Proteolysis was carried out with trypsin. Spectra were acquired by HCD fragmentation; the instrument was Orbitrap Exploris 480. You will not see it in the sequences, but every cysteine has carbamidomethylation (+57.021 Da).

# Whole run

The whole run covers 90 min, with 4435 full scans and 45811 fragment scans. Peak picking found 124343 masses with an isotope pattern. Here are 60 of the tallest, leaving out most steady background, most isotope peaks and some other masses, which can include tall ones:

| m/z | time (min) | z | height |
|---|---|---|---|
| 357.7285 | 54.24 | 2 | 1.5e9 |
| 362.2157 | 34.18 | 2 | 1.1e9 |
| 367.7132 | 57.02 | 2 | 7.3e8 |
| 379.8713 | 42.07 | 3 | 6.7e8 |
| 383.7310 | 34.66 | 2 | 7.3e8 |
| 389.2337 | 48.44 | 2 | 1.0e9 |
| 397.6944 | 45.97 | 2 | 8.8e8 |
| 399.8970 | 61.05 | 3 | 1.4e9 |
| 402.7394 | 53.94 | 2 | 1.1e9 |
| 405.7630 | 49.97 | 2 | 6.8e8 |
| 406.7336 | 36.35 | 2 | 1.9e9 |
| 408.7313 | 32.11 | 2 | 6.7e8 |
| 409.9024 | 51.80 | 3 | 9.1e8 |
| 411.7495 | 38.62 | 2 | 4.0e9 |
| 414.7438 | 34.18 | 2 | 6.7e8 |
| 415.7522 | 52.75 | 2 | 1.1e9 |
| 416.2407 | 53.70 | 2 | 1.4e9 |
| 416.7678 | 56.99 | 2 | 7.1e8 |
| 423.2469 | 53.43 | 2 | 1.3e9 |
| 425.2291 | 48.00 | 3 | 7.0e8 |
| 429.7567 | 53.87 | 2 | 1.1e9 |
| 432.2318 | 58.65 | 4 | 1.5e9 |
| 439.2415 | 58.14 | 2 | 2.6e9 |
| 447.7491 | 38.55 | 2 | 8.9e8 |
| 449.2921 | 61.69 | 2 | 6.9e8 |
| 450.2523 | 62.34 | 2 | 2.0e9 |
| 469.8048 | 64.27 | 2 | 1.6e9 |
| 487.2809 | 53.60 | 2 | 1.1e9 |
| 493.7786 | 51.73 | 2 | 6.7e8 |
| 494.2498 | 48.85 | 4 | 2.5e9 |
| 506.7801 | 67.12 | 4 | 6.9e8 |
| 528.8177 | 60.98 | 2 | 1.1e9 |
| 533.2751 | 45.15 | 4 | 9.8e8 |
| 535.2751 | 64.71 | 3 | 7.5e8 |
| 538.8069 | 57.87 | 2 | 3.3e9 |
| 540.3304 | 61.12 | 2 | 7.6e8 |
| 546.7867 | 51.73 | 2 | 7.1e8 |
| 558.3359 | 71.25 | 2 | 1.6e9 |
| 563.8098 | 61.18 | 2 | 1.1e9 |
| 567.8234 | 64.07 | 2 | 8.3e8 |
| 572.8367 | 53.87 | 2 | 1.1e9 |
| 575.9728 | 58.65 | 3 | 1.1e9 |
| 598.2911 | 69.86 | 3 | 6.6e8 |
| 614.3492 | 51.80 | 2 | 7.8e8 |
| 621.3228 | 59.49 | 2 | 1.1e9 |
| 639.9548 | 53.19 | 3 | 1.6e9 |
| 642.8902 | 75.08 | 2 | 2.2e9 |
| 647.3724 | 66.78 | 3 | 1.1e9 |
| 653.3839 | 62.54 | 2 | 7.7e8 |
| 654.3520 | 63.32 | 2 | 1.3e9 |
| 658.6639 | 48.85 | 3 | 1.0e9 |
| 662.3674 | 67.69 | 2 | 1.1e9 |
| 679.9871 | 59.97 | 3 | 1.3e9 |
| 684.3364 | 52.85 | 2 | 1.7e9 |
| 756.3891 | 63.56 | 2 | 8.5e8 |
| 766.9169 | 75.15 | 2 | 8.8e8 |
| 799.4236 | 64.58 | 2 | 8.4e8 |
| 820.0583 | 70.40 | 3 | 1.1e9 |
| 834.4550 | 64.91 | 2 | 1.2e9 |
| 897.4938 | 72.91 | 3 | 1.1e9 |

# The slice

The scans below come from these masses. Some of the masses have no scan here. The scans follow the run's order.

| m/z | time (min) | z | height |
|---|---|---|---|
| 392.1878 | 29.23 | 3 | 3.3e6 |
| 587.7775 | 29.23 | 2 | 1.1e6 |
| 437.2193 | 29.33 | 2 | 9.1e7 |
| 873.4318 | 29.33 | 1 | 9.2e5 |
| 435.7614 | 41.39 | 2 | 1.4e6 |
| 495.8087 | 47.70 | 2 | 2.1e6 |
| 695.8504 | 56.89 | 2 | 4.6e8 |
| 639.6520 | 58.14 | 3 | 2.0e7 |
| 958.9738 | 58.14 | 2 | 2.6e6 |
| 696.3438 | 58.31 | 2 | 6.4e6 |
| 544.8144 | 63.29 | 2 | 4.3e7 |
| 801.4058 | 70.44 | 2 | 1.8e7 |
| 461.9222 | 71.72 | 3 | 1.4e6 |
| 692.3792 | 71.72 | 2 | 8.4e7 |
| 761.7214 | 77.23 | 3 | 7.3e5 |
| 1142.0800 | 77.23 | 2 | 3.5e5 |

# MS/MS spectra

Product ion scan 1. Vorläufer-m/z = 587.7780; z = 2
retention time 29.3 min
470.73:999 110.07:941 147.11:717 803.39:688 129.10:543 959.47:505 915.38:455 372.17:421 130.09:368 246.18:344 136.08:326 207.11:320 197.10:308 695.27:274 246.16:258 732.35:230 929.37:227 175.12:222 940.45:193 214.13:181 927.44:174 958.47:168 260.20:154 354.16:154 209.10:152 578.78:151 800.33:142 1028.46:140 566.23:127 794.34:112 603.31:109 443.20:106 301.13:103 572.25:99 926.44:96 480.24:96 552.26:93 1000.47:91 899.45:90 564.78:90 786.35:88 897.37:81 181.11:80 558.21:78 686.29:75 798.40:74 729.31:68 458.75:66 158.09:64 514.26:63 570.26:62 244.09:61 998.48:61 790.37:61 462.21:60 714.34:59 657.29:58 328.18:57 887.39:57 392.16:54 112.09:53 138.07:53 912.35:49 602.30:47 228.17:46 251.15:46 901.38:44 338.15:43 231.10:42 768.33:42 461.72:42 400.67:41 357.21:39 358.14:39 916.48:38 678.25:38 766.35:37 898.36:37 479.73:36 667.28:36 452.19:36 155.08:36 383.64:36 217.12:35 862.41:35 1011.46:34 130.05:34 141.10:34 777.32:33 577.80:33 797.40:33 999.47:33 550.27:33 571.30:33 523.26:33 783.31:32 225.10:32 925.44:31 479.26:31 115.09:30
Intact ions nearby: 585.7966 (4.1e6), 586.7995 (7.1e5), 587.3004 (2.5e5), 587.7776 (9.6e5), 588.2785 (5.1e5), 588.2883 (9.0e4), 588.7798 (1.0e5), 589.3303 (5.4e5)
First choice: AYHAENNEVK
Est. probability: 99%
Matched peaks: 110.07 -> immonium H | 129.10 -> y1-H2O | 130.09 -> y1-NH3 | 136.08 -> immonium Y | 147.11 -> y1 | 181.11 -> internal-HA-CO | 207.11 -> a2 | 209.10 -> internal-HA | 228.17 -> y2-H2O | 244.09 -> internal-EN | 246.18 -> y2 | 301.13 -> internal-YH | 338.15 -> internal-HAE | 354.16 -> b3-H2O | 357.21 -> y3-H2O | 358.14 -> internal-ENN | 372.17 -> b3 | 392.16 -> b7-NH3²⁺ | 400.67 -> b7²⁺ | 443.20 -> b4 | 452.19 -> internal-HAEN | 461.72 -> y8-H2O²⁺ | 462.21 -> y8-NH3²⁺ | 470.73 -> y8²⁺ | 552.26 -> y9²⁺ | 572.25 -> b5 | 603.31 -> y5 | 686.29 -> b6 | 714.34 -> y6-H2O | 732.35 -> y6 | 783.31 -> b7-NH3 | 800.33 -> b7 | 803.39 -> y7 | 901.38 -> a8 | 912.35 -> b8-NH3 | 929.37 -> b8 | 940.45 -> y8

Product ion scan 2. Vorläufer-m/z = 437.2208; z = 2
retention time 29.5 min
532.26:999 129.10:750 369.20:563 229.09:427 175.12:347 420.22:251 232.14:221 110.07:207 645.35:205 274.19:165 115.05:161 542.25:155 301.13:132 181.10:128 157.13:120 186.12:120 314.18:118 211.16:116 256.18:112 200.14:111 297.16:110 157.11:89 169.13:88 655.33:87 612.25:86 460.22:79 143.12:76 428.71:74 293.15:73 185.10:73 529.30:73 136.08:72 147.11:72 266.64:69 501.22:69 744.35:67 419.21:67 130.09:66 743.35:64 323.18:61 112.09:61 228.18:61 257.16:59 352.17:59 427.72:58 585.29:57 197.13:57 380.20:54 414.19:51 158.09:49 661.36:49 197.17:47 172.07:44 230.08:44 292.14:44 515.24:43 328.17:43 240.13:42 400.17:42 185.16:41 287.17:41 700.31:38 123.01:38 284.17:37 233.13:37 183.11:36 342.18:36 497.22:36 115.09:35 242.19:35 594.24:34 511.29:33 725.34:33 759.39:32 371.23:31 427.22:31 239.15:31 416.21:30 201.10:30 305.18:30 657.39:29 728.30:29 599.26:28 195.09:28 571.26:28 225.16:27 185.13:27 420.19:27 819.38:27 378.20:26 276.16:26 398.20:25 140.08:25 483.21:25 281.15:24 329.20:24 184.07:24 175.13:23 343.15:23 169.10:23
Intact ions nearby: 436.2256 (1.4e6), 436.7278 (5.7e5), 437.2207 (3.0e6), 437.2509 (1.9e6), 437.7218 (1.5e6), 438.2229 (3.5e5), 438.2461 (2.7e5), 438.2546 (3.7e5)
First choice: GGNIYHGR
Est. probability: 99%
Matched peaks: 110.07 -> immonium H | 112.09 -> immonium R-NH3 | 115.05 -> b2 | 136.08 -> immonium Y | 157.11 -> y1-H2O | 158.09 -> y1-NH3 | 172.07 -> internal-GN | 175.12 -> y1 | 195.09 -> internal-HG | 201.10 -> a3 | 229.09 -> b3 | 232.14 -> y2 | 266.64 -> y4²⁺ | 301.13 -> internal-YH | 314.18 -> a4 | 323.18 -> y5²⁺ | 342.18 -> b4 | 352.17 -> y3-NH3 | 369.20 -> y3 | 380.20 -> y6²⁺ | 428.71 -> precursor-NH3²⁺ | 515.24 -> y4-NH3 | 532.26 -> y4 | 645.35 -> y5 | 759.39 -> y6

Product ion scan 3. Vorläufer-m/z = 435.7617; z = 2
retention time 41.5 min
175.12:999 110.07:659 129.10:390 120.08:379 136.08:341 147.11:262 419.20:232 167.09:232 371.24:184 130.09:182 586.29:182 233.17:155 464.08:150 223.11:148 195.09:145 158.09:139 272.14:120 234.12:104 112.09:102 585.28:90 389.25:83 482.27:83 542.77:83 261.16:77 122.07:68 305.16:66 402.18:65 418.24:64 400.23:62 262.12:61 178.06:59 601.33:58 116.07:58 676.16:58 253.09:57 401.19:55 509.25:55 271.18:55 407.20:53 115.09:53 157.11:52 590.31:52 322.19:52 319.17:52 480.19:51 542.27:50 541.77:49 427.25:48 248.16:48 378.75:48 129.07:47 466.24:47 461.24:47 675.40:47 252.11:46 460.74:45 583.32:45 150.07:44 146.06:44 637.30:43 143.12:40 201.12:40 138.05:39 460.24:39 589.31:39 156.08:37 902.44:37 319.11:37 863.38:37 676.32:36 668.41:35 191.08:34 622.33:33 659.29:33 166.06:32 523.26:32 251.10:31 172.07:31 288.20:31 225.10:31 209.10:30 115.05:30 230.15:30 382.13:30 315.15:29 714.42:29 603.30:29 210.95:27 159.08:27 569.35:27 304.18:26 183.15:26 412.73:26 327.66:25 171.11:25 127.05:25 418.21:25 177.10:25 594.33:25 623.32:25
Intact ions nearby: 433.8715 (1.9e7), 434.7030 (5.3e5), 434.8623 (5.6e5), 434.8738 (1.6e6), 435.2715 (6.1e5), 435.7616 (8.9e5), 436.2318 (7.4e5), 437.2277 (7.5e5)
First choice: RLPDTLR
Est. probability: 75%
Next best: RLPDKNK (prob. 20%)
Matched peaks (first sequence): 112.09 -> immonium R-NH3 | 157.11 -> y1-H2O | 158.09 -> y1-NH3 | 175.12 -> y1 | 271.18 -> y2-NH3 | 288.20 -> y2 | 371.24 -> y3-H2O | 389.25 -> y3 | 427.25 -> precursor-NH3²⁺ | 482.27 -> b4 | 583.32 -> b5 | 601.33 -> y5 | 714.42 -> y6

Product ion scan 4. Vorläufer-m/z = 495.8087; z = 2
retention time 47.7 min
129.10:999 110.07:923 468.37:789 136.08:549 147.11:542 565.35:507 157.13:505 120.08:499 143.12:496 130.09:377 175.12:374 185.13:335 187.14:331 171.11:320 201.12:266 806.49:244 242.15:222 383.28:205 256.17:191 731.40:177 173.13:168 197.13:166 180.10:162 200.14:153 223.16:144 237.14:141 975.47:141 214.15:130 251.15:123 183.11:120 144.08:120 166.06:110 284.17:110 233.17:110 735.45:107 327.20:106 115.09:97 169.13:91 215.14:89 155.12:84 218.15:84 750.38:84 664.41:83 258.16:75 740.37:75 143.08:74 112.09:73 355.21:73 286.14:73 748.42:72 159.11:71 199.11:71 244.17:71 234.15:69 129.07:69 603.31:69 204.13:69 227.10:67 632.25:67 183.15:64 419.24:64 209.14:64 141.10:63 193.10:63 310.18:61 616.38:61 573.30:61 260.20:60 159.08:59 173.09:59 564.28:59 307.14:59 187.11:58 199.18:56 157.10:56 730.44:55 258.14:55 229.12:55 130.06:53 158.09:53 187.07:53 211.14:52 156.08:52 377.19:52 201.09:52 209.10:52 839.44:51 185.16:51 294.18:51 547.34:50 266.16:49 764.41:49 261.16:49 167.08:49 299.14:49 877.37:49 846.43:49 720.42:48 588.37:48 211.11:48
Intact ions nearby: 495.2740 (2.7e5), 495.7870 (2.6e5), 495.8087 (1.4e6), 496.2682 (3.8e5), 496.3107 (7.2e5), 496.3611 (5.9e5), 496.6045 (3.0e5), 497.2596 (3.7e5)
First choice: ALAAVPLAHK
Est. probability: 99%
Matched peaks: 110.07 -> immonium H | 129.10 -> y1-H2O | 130.09 -> y1-NH3 | 147.11 -> y1 | 157.13 -> a2 | 185.13 -> b2 | 242.15 -> internal-AAV | 256.17 -> b3 | 266.16 -> y2-H2O | 284.17 -> y2 | 327.20 -> b4 | 355.21 -> y3 | 419.24 -> internal-PLAH | 565.35 -> y5 | 664.41 -> y6 | 735.45 -> y7 | 806.49 -> y8

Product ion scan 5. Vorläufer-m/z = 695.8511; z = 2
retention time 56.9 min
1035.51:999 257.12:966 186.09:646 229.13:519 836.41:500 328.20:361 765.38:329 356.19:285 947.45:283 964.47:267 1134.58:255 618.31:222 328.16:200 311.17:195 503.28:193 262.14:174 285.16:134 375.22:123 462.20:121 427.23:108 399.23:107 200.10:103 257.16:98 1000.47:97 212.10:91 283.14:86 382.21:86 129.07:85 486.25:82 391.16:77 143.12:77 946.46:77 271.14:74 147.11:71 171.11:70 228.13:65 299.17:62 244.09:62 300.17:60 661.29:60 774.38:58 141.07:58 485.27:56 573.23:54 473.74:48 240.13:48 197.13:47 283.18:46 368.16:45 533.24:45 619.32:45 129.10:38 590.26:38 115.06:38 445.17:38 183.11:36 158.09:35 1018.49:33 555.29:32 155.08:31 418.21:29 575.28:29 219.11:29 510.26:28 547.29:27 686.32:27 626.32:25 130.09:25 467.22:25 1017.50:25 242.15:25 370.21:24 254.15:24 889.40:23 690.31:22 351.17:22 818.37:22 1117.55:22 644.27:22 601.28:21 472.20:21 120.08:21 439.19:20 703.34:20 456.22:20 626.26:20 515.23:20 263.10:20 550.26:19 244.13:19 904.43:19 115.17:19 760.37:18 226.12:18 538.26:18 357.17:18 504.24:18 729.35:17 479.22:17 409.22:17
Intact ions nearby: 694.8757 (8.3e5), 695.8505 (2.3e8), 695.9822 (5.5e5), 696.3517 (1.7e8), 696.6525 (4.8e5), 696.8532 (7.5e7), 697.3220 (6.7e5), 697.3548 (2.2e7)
First choice: AGGAVAQAFDQIDK
Est. probability: 99%
Matched peaks: 120.08 -> immonium F | 129.07 -> b2 | 129.10 -> y1-H2O | 130.09 -> y1-NH3 | 143.12 -> internal-AV-CO | 147.11 -> y1 | 158.09 -> a3 | 171.11 -> internal-AV | 186.09 -> b3 | 200.10 -> internal-AQ | 219.11 -> internal-AF | 228.13 -> internal-GAV | 229.13 -> a4 | 242.15 -> internal-QI | 244.09 -> internal-DQ | 244.13 -> y2-H2O | 257.12 -> b4 | 262.14 -> y2 | 263.10 -> internal-FD | 271.14 -> internal-AQA | 285.16 -> internal-GGAV | 299.17 -> internal-VAQ | 328.20 -> a5 | 356.19 -> b5 | 370.21 -> internal-AVAQ | 375.22 -> y3 | 391.16 -> internal-FDQ | 399.23 -> a6 | 409.22 -> b6-H2O | 418.21 -> internal-AQAF | 427.23 -> b6 | 462.20 -> internal-QAFD | 472.20 -> internal-DQID | 473.74 -> y8-H2O²⁺ | 485.27 -> y4-H2O | 486.25 -> y4-NH3 | 503.28 -> y4 | 504.24 -> internal-FDQI | 538.26 -> b7-NH3 | 555.29 -> b7 | 601.28 -> y5-NH3 | 618.31 -> y5 | 626.32 -> b8 | 765.38 -> y6 | 836.41 -> y7 | 946.46 -> y8-H2O | 947.45 -> y8-NH3 | 964.47 -> y8 | 1017.50 -> y9-H2O | 1018.49 -> y9-NH3 | 1035.51 -> y9 | 1117.55 -> y10-NH3 | 1134.58 -> y10

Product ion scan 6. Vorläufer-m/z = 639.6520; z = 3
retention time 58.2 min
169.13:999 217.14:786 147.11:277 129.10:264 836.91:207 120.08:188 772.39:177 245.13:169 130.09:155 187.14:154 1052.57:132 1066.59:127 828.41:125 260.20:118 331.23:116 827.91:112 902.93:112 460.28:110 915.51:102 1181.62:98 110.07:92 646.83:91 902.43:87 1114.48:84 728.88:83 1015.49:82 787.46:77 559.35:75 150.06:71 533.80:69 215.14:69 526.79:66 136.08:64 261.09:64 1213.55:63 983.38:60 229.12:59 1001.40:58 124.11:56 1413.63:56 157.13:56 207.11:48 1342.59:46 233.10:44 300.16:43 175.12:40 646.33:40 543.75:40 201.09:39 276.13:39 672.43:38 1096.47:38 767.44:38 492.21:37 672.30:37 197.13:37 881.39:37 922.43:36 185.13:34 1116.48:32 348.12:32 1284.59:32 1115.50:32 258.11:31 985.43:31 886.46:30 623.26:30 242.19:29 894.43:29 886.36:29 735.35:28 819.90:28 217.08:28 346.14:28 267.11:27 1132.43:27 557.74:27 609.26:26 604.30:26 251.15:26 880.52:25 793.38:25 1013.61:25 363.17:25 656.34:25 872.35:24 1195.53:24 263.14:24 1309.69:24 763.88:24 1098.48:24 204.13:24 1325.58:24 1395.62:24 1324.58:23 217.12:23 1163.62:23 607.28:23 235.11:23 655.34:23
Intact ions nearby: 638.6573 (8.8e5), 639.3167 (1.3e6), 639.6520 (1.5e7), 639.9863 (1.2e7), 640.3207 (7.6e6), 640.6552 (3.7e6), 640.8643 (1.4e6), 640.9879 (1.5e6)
First choice: LMESFQEHQDIVEAIK
Est. probability: 99%
Matched peaks: 110.07 -> immonium H | 120.08 -> immonium F | 129.10 -> y1-H2O | 130.09 -> y1-NH3 | 147.11 -> y1 | 157.13 -> internal-AI-CO | 185.13 -> internal-AI | 201.09 -> internal-EA | 207.11 -> internal-SF-CO | 217.08 -> internal-ES | 217.14 -> a2 | 229.12 -> internal-DI | 233.10 -> internal-ME-CO | 235.11 -> internal-SF | 242.19 -> y2-H2O | 245.13 -> b2 | 258.11 -> internal-QE | 260.20 -> y2 | 261.09 -> internal-ME | 267.11 -> internal-EH | 276.13 -> internal-FQ | 300.16 -> internal-VEA | 331.23 -> y3 | 348.12 -> internal-MES | 363.17 -> internal-SFQ | 460.28 -> y4 | 492.21 -> internal-ESFQ | 526.79 -> y9²⁺ | 559.35 -> y5 | 623.26 -> b10²⁺ | 646.33 -> y11-H2O²⁺ | 646.83 -> y11-NH3²⁺ | 655.34 -> y11²⁺ | 672.43 -> y6 | 728.88 -> y12²⁺ | 763.88 -> y13-NH3²⁺ | 772.39 -> y13²⁺ | 787.46 -> y7 | 827.91 -> y14-H2O²⁺ | 828.41 -> y14-NH3²⁺ | 836.91 -> y14²⁺ | 902.43 -> y15²⁺ | 902.93 -> y15²⁺ 13C | 915.51 -> y8 | 1052.57 -> y9 | 1163.62 -> y10-H2O | 1181.62 -> y10 | 1309.69 -> y11

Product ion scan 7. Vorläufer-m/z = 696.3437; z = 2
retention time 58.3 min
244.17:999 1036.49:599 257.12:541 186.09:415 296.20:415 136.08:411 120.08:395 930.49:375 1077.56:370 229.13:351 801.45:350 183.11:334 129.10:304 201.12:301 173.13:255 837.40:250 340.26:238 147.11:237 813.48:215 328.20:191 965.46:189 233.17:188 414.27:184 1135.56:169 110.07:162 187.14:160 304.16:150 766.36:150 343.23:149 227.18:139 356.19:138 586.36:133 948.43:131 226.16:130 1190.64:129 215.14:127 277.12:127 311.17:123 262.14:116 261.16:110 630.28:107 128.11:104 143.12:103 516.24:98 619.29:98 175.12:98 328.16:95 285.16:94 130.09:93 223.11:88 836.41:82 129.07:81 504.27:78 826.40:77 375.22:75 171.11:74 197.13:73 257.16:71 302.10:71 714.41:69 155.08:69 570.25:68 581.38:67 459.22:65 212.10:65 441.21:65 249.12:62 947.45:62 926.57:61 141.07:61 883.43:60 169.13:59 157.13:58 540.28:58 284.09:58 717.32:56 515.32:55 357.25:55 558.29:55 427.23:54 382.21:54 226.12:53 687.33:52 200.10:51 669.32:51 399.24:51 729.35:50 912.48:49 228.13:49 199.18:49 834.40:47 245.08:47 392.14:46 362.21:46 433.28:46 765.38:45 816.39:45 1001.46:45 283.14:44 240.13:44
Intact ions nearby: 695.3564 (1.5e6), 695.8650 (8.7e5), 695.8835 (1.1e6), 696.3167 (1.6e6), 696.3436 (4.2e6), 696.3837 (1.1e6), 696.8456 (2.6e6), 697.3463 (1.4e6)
Compared with scan 5, the neutral mass is about 0.99 Da heavier. Recurring here: that scan's b2, b3, b4, b5, b6, y1, y2 and y3. Moved by the same mass: that scan's y4 to 504.27, y5 to 619.29, y6 to 766.36, y7 to 837.40, y8 to 965.46.
First choice: AGGAVAQAFDQ(deam)IDK
Est. probability: 99%
Matched peaks: 120.08 -> immonium F | 129.07 -> b2 | 129.10 -> y1-H2O | 130.09 -> y1-NH3 | 147.11 -> y1 | 186.09 -> b3 | 228.13 -> internal-GAV | 229.13 -> a4 | 257.12 -> b4 | 262.14 -> y2 | 285.16 -> internal-GGAV | 328.20 -> a5 | 356.19 -> b5 | 375.22 -> y3 | 392.14 -> internal-FDQ(deam) | 399.24 -> a6 | 427.23 -> b6 | 504.27 -> y4 | 619.29 -> y5 | 687.33 -> precursor-H2O²⁺ | 766.36 -> y6 | 837.40 -> y7 | 947.45 -> y8-H2O | 948.43 -> y8-NH3 | 965.46 -> y8 | 1036.49 -> y9 | 1135.56 -> y10

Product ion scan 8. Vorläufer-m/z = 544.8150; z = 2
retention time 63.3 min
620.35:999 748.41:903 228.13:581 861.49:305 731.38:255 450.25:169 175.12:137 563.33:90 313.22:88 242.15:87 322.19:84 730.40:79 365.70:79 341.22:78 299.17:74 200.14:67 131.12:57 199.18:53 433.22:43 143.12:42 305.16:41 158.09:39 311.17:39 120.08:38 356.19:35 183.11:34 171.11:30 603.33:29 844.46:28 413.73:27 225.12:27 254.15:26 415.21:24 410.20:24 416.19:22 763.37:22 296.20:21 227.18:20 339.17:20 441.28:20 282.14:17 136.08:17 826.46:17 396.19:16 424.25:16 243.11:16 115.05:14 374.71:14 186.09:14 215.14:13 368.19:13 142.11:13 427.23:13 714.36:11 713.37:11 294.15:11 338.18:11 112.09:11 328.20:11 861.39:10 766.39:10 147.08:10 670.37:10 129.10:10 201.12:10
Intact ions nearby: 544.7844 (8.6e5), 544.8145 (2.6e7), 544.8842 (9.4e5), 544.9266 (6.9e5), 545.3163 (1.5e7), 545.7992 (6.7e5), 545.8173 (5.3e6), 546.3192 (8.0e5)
First choice: GGLLQGIQFR
Est. probability: 99%
Matched peaks: 112.09 -> immonium R-NH3 | 115.05 -> b2 | 120.08 -> immonium F | 143.12 -> internal-GL-CO | 158.09 -> y1-NH3 | 171.11 -> internal-GL | 175.12 -> y1 | 186.09 -> internal-QG | 199.18 -> internal-LL-CO | 200.14 -> a3 | 227.18 -> internal-LL | 228.13 -> b3 | 242.15 -> internal-LQ | 299.17 -> internal-LQG | 305.16 -> y2-NH3 | 313.22 -> a4 | 322.19 -> y2 | 341.22 -> b4 | 374.71 -> y6²⁺ | 427.23 -> internal-QGIQ | 433.22 -> y3-NH3 | 450.25 -> y3 | 563.33 -> y4 | 603.33 -> y5-NH3 | 620.35 -> y5 | 731.38 -> y6-NH3 | 748.41 -> y6 | 844.46 -> y7-NH3 | 861.49 -> y7

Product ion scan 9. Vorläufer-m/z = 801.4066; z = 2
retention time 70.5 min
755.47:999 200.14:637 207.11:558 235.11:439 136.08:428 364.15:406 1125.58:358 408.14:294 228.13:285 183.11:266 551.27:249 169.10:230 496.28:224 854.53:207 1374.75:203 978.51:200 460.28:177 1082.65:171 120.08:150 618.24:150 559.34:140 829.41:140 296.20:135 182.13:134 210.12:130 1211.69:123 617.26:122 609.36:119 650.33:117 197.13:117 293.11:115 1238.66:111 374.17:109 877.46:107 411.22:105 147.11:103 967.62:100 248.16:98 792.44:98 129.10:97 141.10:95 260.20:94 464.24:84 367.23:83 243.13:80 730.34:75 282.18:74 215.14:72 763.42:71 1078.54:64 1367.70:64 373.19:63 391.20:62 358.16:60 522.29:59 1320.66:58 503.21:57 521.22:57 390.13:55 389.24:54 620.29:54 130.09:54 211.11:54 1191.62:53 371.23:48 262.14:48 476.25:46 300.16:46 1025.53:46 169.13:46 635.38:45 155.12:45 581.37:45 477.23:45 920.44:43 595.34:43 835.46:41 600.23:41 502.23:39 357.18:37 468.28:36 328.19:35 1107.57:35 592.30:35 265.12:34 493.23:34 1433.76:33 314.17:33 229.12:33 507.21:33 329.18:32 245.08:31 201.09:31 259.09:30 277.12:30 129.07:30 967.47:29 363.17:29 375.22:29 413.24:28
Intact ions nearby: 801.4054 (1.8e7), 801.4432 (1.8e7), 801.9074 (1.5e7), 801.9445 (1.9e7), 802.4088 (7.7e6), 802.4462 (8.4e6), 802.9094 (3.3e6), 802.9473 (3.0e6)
First choice: SFEIFTNLVSSETK
Est. probability: 99%
Matched peaks: 120.08 -> immonium F | 129.10 -> y1-H2O | 130.09 -> y1-NH3 | 147.11 -> y1 | 207.11 -> a2 | 235.11 -> b2 | 248.16 -> y2 | 329.18 -> internal-TNL | 363.17 -> internal-FTN | 364.15 -> b3 | 464.24 -> y4 | 476.25 -> internal-IFTN | 477.23 -> b4 | 551.27 -> y5 | 650.33 -> y6 | 763.42 -> y7 | 877.46 -> y8 | 978.51 -> y9 | 1107.57 -> y10-H2O | 1125.58 -> y10 | 1238.66 -> y11 | 1367.70 -> y12
Further peaks fit a co-eluting peptide: QVYEDLVPVVAELK [z=2] - 228.13 -> b2 | 260.20 -> y2 | 389.24 -> y3 | 391.20 -> b3 | 460.28 -> y4 | 559.34 -> y5 | 755.47 -> y7 | 854.53 -> y8 | 967.62 -> y9 | 1082.65 -> y10 | 1211.69 -> y11 | 1374.75 -> y12

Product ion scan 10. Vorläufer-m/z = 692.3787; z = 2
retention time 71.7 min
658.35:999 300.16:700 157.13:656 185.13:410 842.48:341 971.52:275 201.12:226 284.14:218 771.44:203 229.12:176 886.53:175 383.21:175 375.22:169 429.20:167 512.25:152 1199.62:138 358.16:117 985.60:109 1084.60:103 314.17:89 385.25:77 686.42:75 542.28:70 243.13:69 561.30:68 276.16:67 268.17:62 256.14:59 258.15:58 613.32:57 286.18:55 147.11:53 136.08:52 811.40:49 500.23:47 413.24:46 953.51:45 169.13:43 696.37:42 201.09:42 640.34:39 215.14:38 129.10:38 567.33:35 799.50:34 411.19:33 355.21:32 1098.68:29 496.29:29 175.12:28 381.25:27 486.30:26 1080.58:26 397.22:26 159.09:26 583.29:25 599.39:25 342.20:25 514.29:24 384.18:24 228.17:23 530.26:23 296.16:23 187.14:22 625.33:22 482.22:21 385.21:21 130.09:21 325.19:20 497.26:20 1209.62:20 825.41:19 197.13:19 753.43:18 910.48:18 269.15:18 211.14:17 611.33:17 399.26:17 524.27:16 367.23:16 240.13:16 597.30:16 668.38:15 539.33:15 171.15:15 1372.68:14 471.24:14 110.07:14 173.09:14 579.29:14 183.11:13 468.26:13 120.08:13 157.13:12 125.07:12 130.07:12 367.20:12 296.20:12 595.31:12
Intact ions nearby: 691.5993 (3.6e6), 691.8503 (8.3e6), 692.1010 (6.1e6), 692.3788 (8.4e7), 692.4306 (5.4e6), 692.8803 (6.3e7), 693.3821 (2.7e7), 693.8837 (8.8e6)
First choice: ALDLEALPWVEK
Est. probability: 99%
Matched peaks: 129.10 -> y1-H2O | 130.09 -> y1-NH3 | 147.11 -> y1 | 157.13 -> a2 | 159.09 -> immonium W | 173.09 -> internal-EA-CO | 185.13 -> b2 | 201.09 -> internal-EA | 201.12 -> internal-LD-CO | 211.14 -> internal-LP | 215.14 -> internal-LE-CO | 229.12 -> internal-LD | 243.13 -> internal-LE | 256.14 -> internal-PW-CO | 258.15 -> y2-H2O | 276.16 -> y2 | 284.14 -> internal-PW | 296.16 -> internal-LEA-H2O | 300.16 -> b3 | 314.17 -> internal-LEA | 342.20 -> internal-LDL | 358.16 -> internal-DLE | 375.22 -> y3 | 383.21 -> internal-PWV | 385.25 -> a4 | 397.22 -> internal-LPW | 413.24 -> b4 | 429.20 -> internal-DLEA | 468.26 -> internal-ALPW | 471.24 -> internal-LDLE | 496.29 -> internal-LPWV | 512.25 -> internal-PWVE | 514.29 -> a5 | 524.27 -> b5-H2O | 542.28 -> b5 | 561.30 -> y4 | 595.31 -> b6-H2O | 613.32 -> b6 | 640.34 -> y5-H2O | 658.35 -> y5 | 753.43 -> y6-H2O | 771.44 -> y6 | 842.48 -> y7 | 953.51 -> y8-H2O | 971.52 -> y8 | 1084.60 -> y9 | 1199.62 -> y10
Further peaks fit a co-eluting peptide: IATLVSLSLTPLR [z=2] - 175.12 -> y1 | 286.18 -> b3 | 399.26 -> b4 | 486.30 -> y4 | 599.39 -> y5 | 686.42 -> y6 | 799.50 -> y7 | 886.53 -> y8 | 985.60 -> y9 | 1098.68 -> y10

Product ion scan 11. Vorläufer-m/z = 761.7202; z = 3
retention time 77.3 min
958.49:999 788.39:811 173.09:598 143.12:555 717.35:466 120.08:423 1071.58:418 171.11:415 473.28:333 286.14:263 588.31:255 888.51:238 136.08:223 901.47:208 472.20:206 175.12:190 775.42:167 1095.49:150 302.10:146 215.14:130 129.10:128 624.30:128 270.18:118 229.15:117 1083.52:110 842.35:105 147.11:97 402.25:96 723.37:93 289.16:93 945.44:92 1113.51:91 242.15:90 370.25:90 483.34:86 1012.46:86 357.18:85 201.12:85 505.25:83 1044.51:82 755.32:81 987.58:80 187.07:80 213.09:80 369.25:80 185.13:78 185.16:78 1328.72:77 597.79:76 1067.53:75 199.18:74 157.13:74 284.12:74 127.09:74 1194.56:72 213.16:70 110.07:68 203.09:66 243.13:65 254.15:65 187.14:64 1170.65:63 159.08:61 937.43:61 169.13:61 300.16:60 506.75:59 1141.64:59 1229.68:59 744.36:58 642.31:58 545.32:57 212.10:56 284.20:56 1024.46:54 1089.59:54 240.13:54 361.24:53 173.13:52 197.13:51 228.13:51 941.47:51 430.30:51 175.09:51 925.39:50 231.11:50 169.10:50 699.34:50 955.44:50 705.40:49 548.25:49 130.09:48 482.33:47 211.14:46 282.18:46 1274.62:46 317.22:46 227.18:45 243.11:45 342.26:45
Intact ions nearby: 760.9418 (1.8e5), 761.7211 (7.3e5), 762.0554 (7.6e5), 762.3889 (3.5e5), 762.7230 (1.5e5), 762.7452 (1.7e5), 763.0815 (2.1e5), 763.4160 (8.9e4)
First choice: AVDADPDASLGTVLGIAEDALNR
Est. probability: 99%
Matched peaks: 143.12 -> a2 | 157.13 -> internal-IA-CO | 159.08 -> internal-AS | 171.11 -> b2 | 173.13 -> internal-SL-CO | 175.12 -> y1 | 185.13 -> internal-IA | 185.16 -> internal-VL-CO | 187.07 -> internal-DA | 201.12 -> internal-SL | 213.09 -> internal-DP | 213.16 -> internal-VL | 228.13 -> internal-LN | 242.15 -> internal-GIA | 270.18 -> internal-VLG | 284.12 -> internal-ADP | 284.20 -> internal-LGI | 286.14 -> b3 | 289.16 -> y2 | 300.16 -> internal-DAL | 302.10 -> internal-DAD | 357.18 -> b4 | 402.25 -> y3 | 472.20 -> b5 | 473.28 -> y4 | 588.31 -> y5 | 699.34 -> y6-H2O | 717.35 -> y6 | 755.32 -> b8 | 788.39 -> y7 | 842.35 -> b9 | 901.47 -> y8 | 937.43 -> b10-H2O | 941.47 -> y9-NH3 | 955.44 -> b10 | 958.49 -> y9 | 1012.46 -> b11 | 1071.58 -> y10 | 1095.49 -> b12-H2O | 1113.51 -> b12 | 1170.65 -> y11 | 1194.56 -> b13-H2O | 1328.72 -> y13

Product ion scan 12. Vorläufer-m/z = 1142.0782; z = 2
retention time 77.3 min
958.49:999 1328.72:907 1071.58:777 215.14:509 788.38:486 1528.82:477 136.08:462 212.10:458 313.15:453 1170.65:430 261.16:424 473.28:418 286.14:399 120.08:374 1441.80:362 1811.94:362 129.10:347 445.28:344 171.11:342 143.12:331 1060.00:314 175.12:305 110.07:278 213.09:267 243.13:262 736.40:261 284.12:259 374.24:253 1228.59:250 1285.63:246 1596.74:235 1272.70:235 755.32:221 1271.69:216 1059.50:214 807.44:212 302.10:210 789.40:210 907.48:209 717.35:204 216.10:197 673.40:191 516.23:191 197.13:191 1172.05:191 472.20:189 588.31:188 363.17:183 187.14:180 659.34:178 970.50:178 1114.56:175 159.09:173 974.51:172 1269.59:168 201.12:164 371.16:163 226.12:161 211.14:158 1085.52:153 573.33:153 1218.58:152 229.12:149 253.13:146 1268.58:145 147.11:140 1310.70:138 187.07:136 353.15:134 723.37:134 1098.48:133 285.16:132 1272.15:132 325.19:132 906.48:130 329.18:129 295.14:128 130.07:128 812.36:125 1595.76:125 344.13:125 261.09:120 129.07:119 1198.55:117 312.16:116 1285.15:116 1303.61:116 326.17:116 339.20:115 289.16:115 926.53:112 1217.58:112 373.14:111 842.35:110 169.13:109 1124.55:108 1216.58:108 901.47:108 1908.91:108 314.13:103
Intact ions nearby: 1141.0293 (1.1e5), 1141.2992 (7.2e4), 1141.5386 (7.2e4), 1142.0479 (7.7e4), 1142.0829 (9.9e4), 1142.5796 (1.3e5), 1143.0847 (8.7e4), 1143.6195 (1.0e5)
Same neutral mass as scan 11, at another charge and at about the same time. The peaks in common include that scan's y4, y5, y6, y8, y9, y10, y11 and y13.
First choice: AVDADPDASLGTVLGIAEDALNR
Est. probability: 99%
Matched peaks: 143.12 -> a2 | 171.11 -> b2 | 175.12 -> y1 | 284.12 -> internal-ADP | 286.14 -> b3 | 289.16 -> y2 | 302.10 -> internal-DAD | 329.18 -> internal-ASLG | 371.16 -> internal-PDAS | 472.20 -> b5 | 473.28 -> y4 | 588.31 -> y5 | 717.35 -> y6 | 755.32 -> b8 | 842.35 -> b9 | 901.47 -> y8 | 906.48 -> y18²⁺ | 958.49 -> y9 | 1071.58 -> y10 | 1170.65 -> y11 | 1271.69 -> y12 | 1272.70 -> y12 13C | 1310.70 -> y13-H2O | 1328.72 -> y13 | 1441.80 -> y14 | 1528.82 -> y15 | 1811.94 -> y18

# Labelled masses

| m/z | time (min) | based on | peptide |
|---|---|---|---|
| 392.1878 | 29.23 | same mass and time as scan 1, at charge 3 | AYHAENNEVK |
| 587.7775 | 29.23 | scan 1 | AYHAENNEVK |
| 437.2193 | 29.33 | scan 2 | GGNIYHGR |
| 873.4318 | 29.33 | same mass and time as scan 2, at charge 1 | GGNIYHGR |
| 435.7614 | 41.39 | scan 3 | RLPDTLR (uncertain) |
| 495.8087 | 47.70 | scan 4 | ALAAVPLAHK |
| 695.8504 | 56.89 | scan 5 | AGGAVAQAFDQIDK |
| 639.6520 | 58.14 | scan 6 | LMESFQEHQDIVEAIK |
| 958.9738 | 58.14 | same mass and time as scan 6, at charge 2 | LMESFQEHQDIVEAIK |
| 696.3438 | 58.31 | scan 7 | AGGAVAQAFDQ(deam)IDK |
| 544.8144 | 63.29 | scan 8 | GGLLQGIQFR |
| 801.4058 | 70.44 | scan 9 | SFEIFTNLVSSETK |
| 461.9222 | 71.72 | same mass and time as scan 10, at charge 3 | ALDLEALPWVEK |
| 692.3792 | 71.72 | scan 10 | ALDLEALPWVEK |
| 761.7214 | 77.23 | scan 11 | AVDADPDASLGTVLGIAEDALNR |
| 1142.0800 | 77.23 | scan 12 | AVDADPDASLGTVLGIAEDALNR |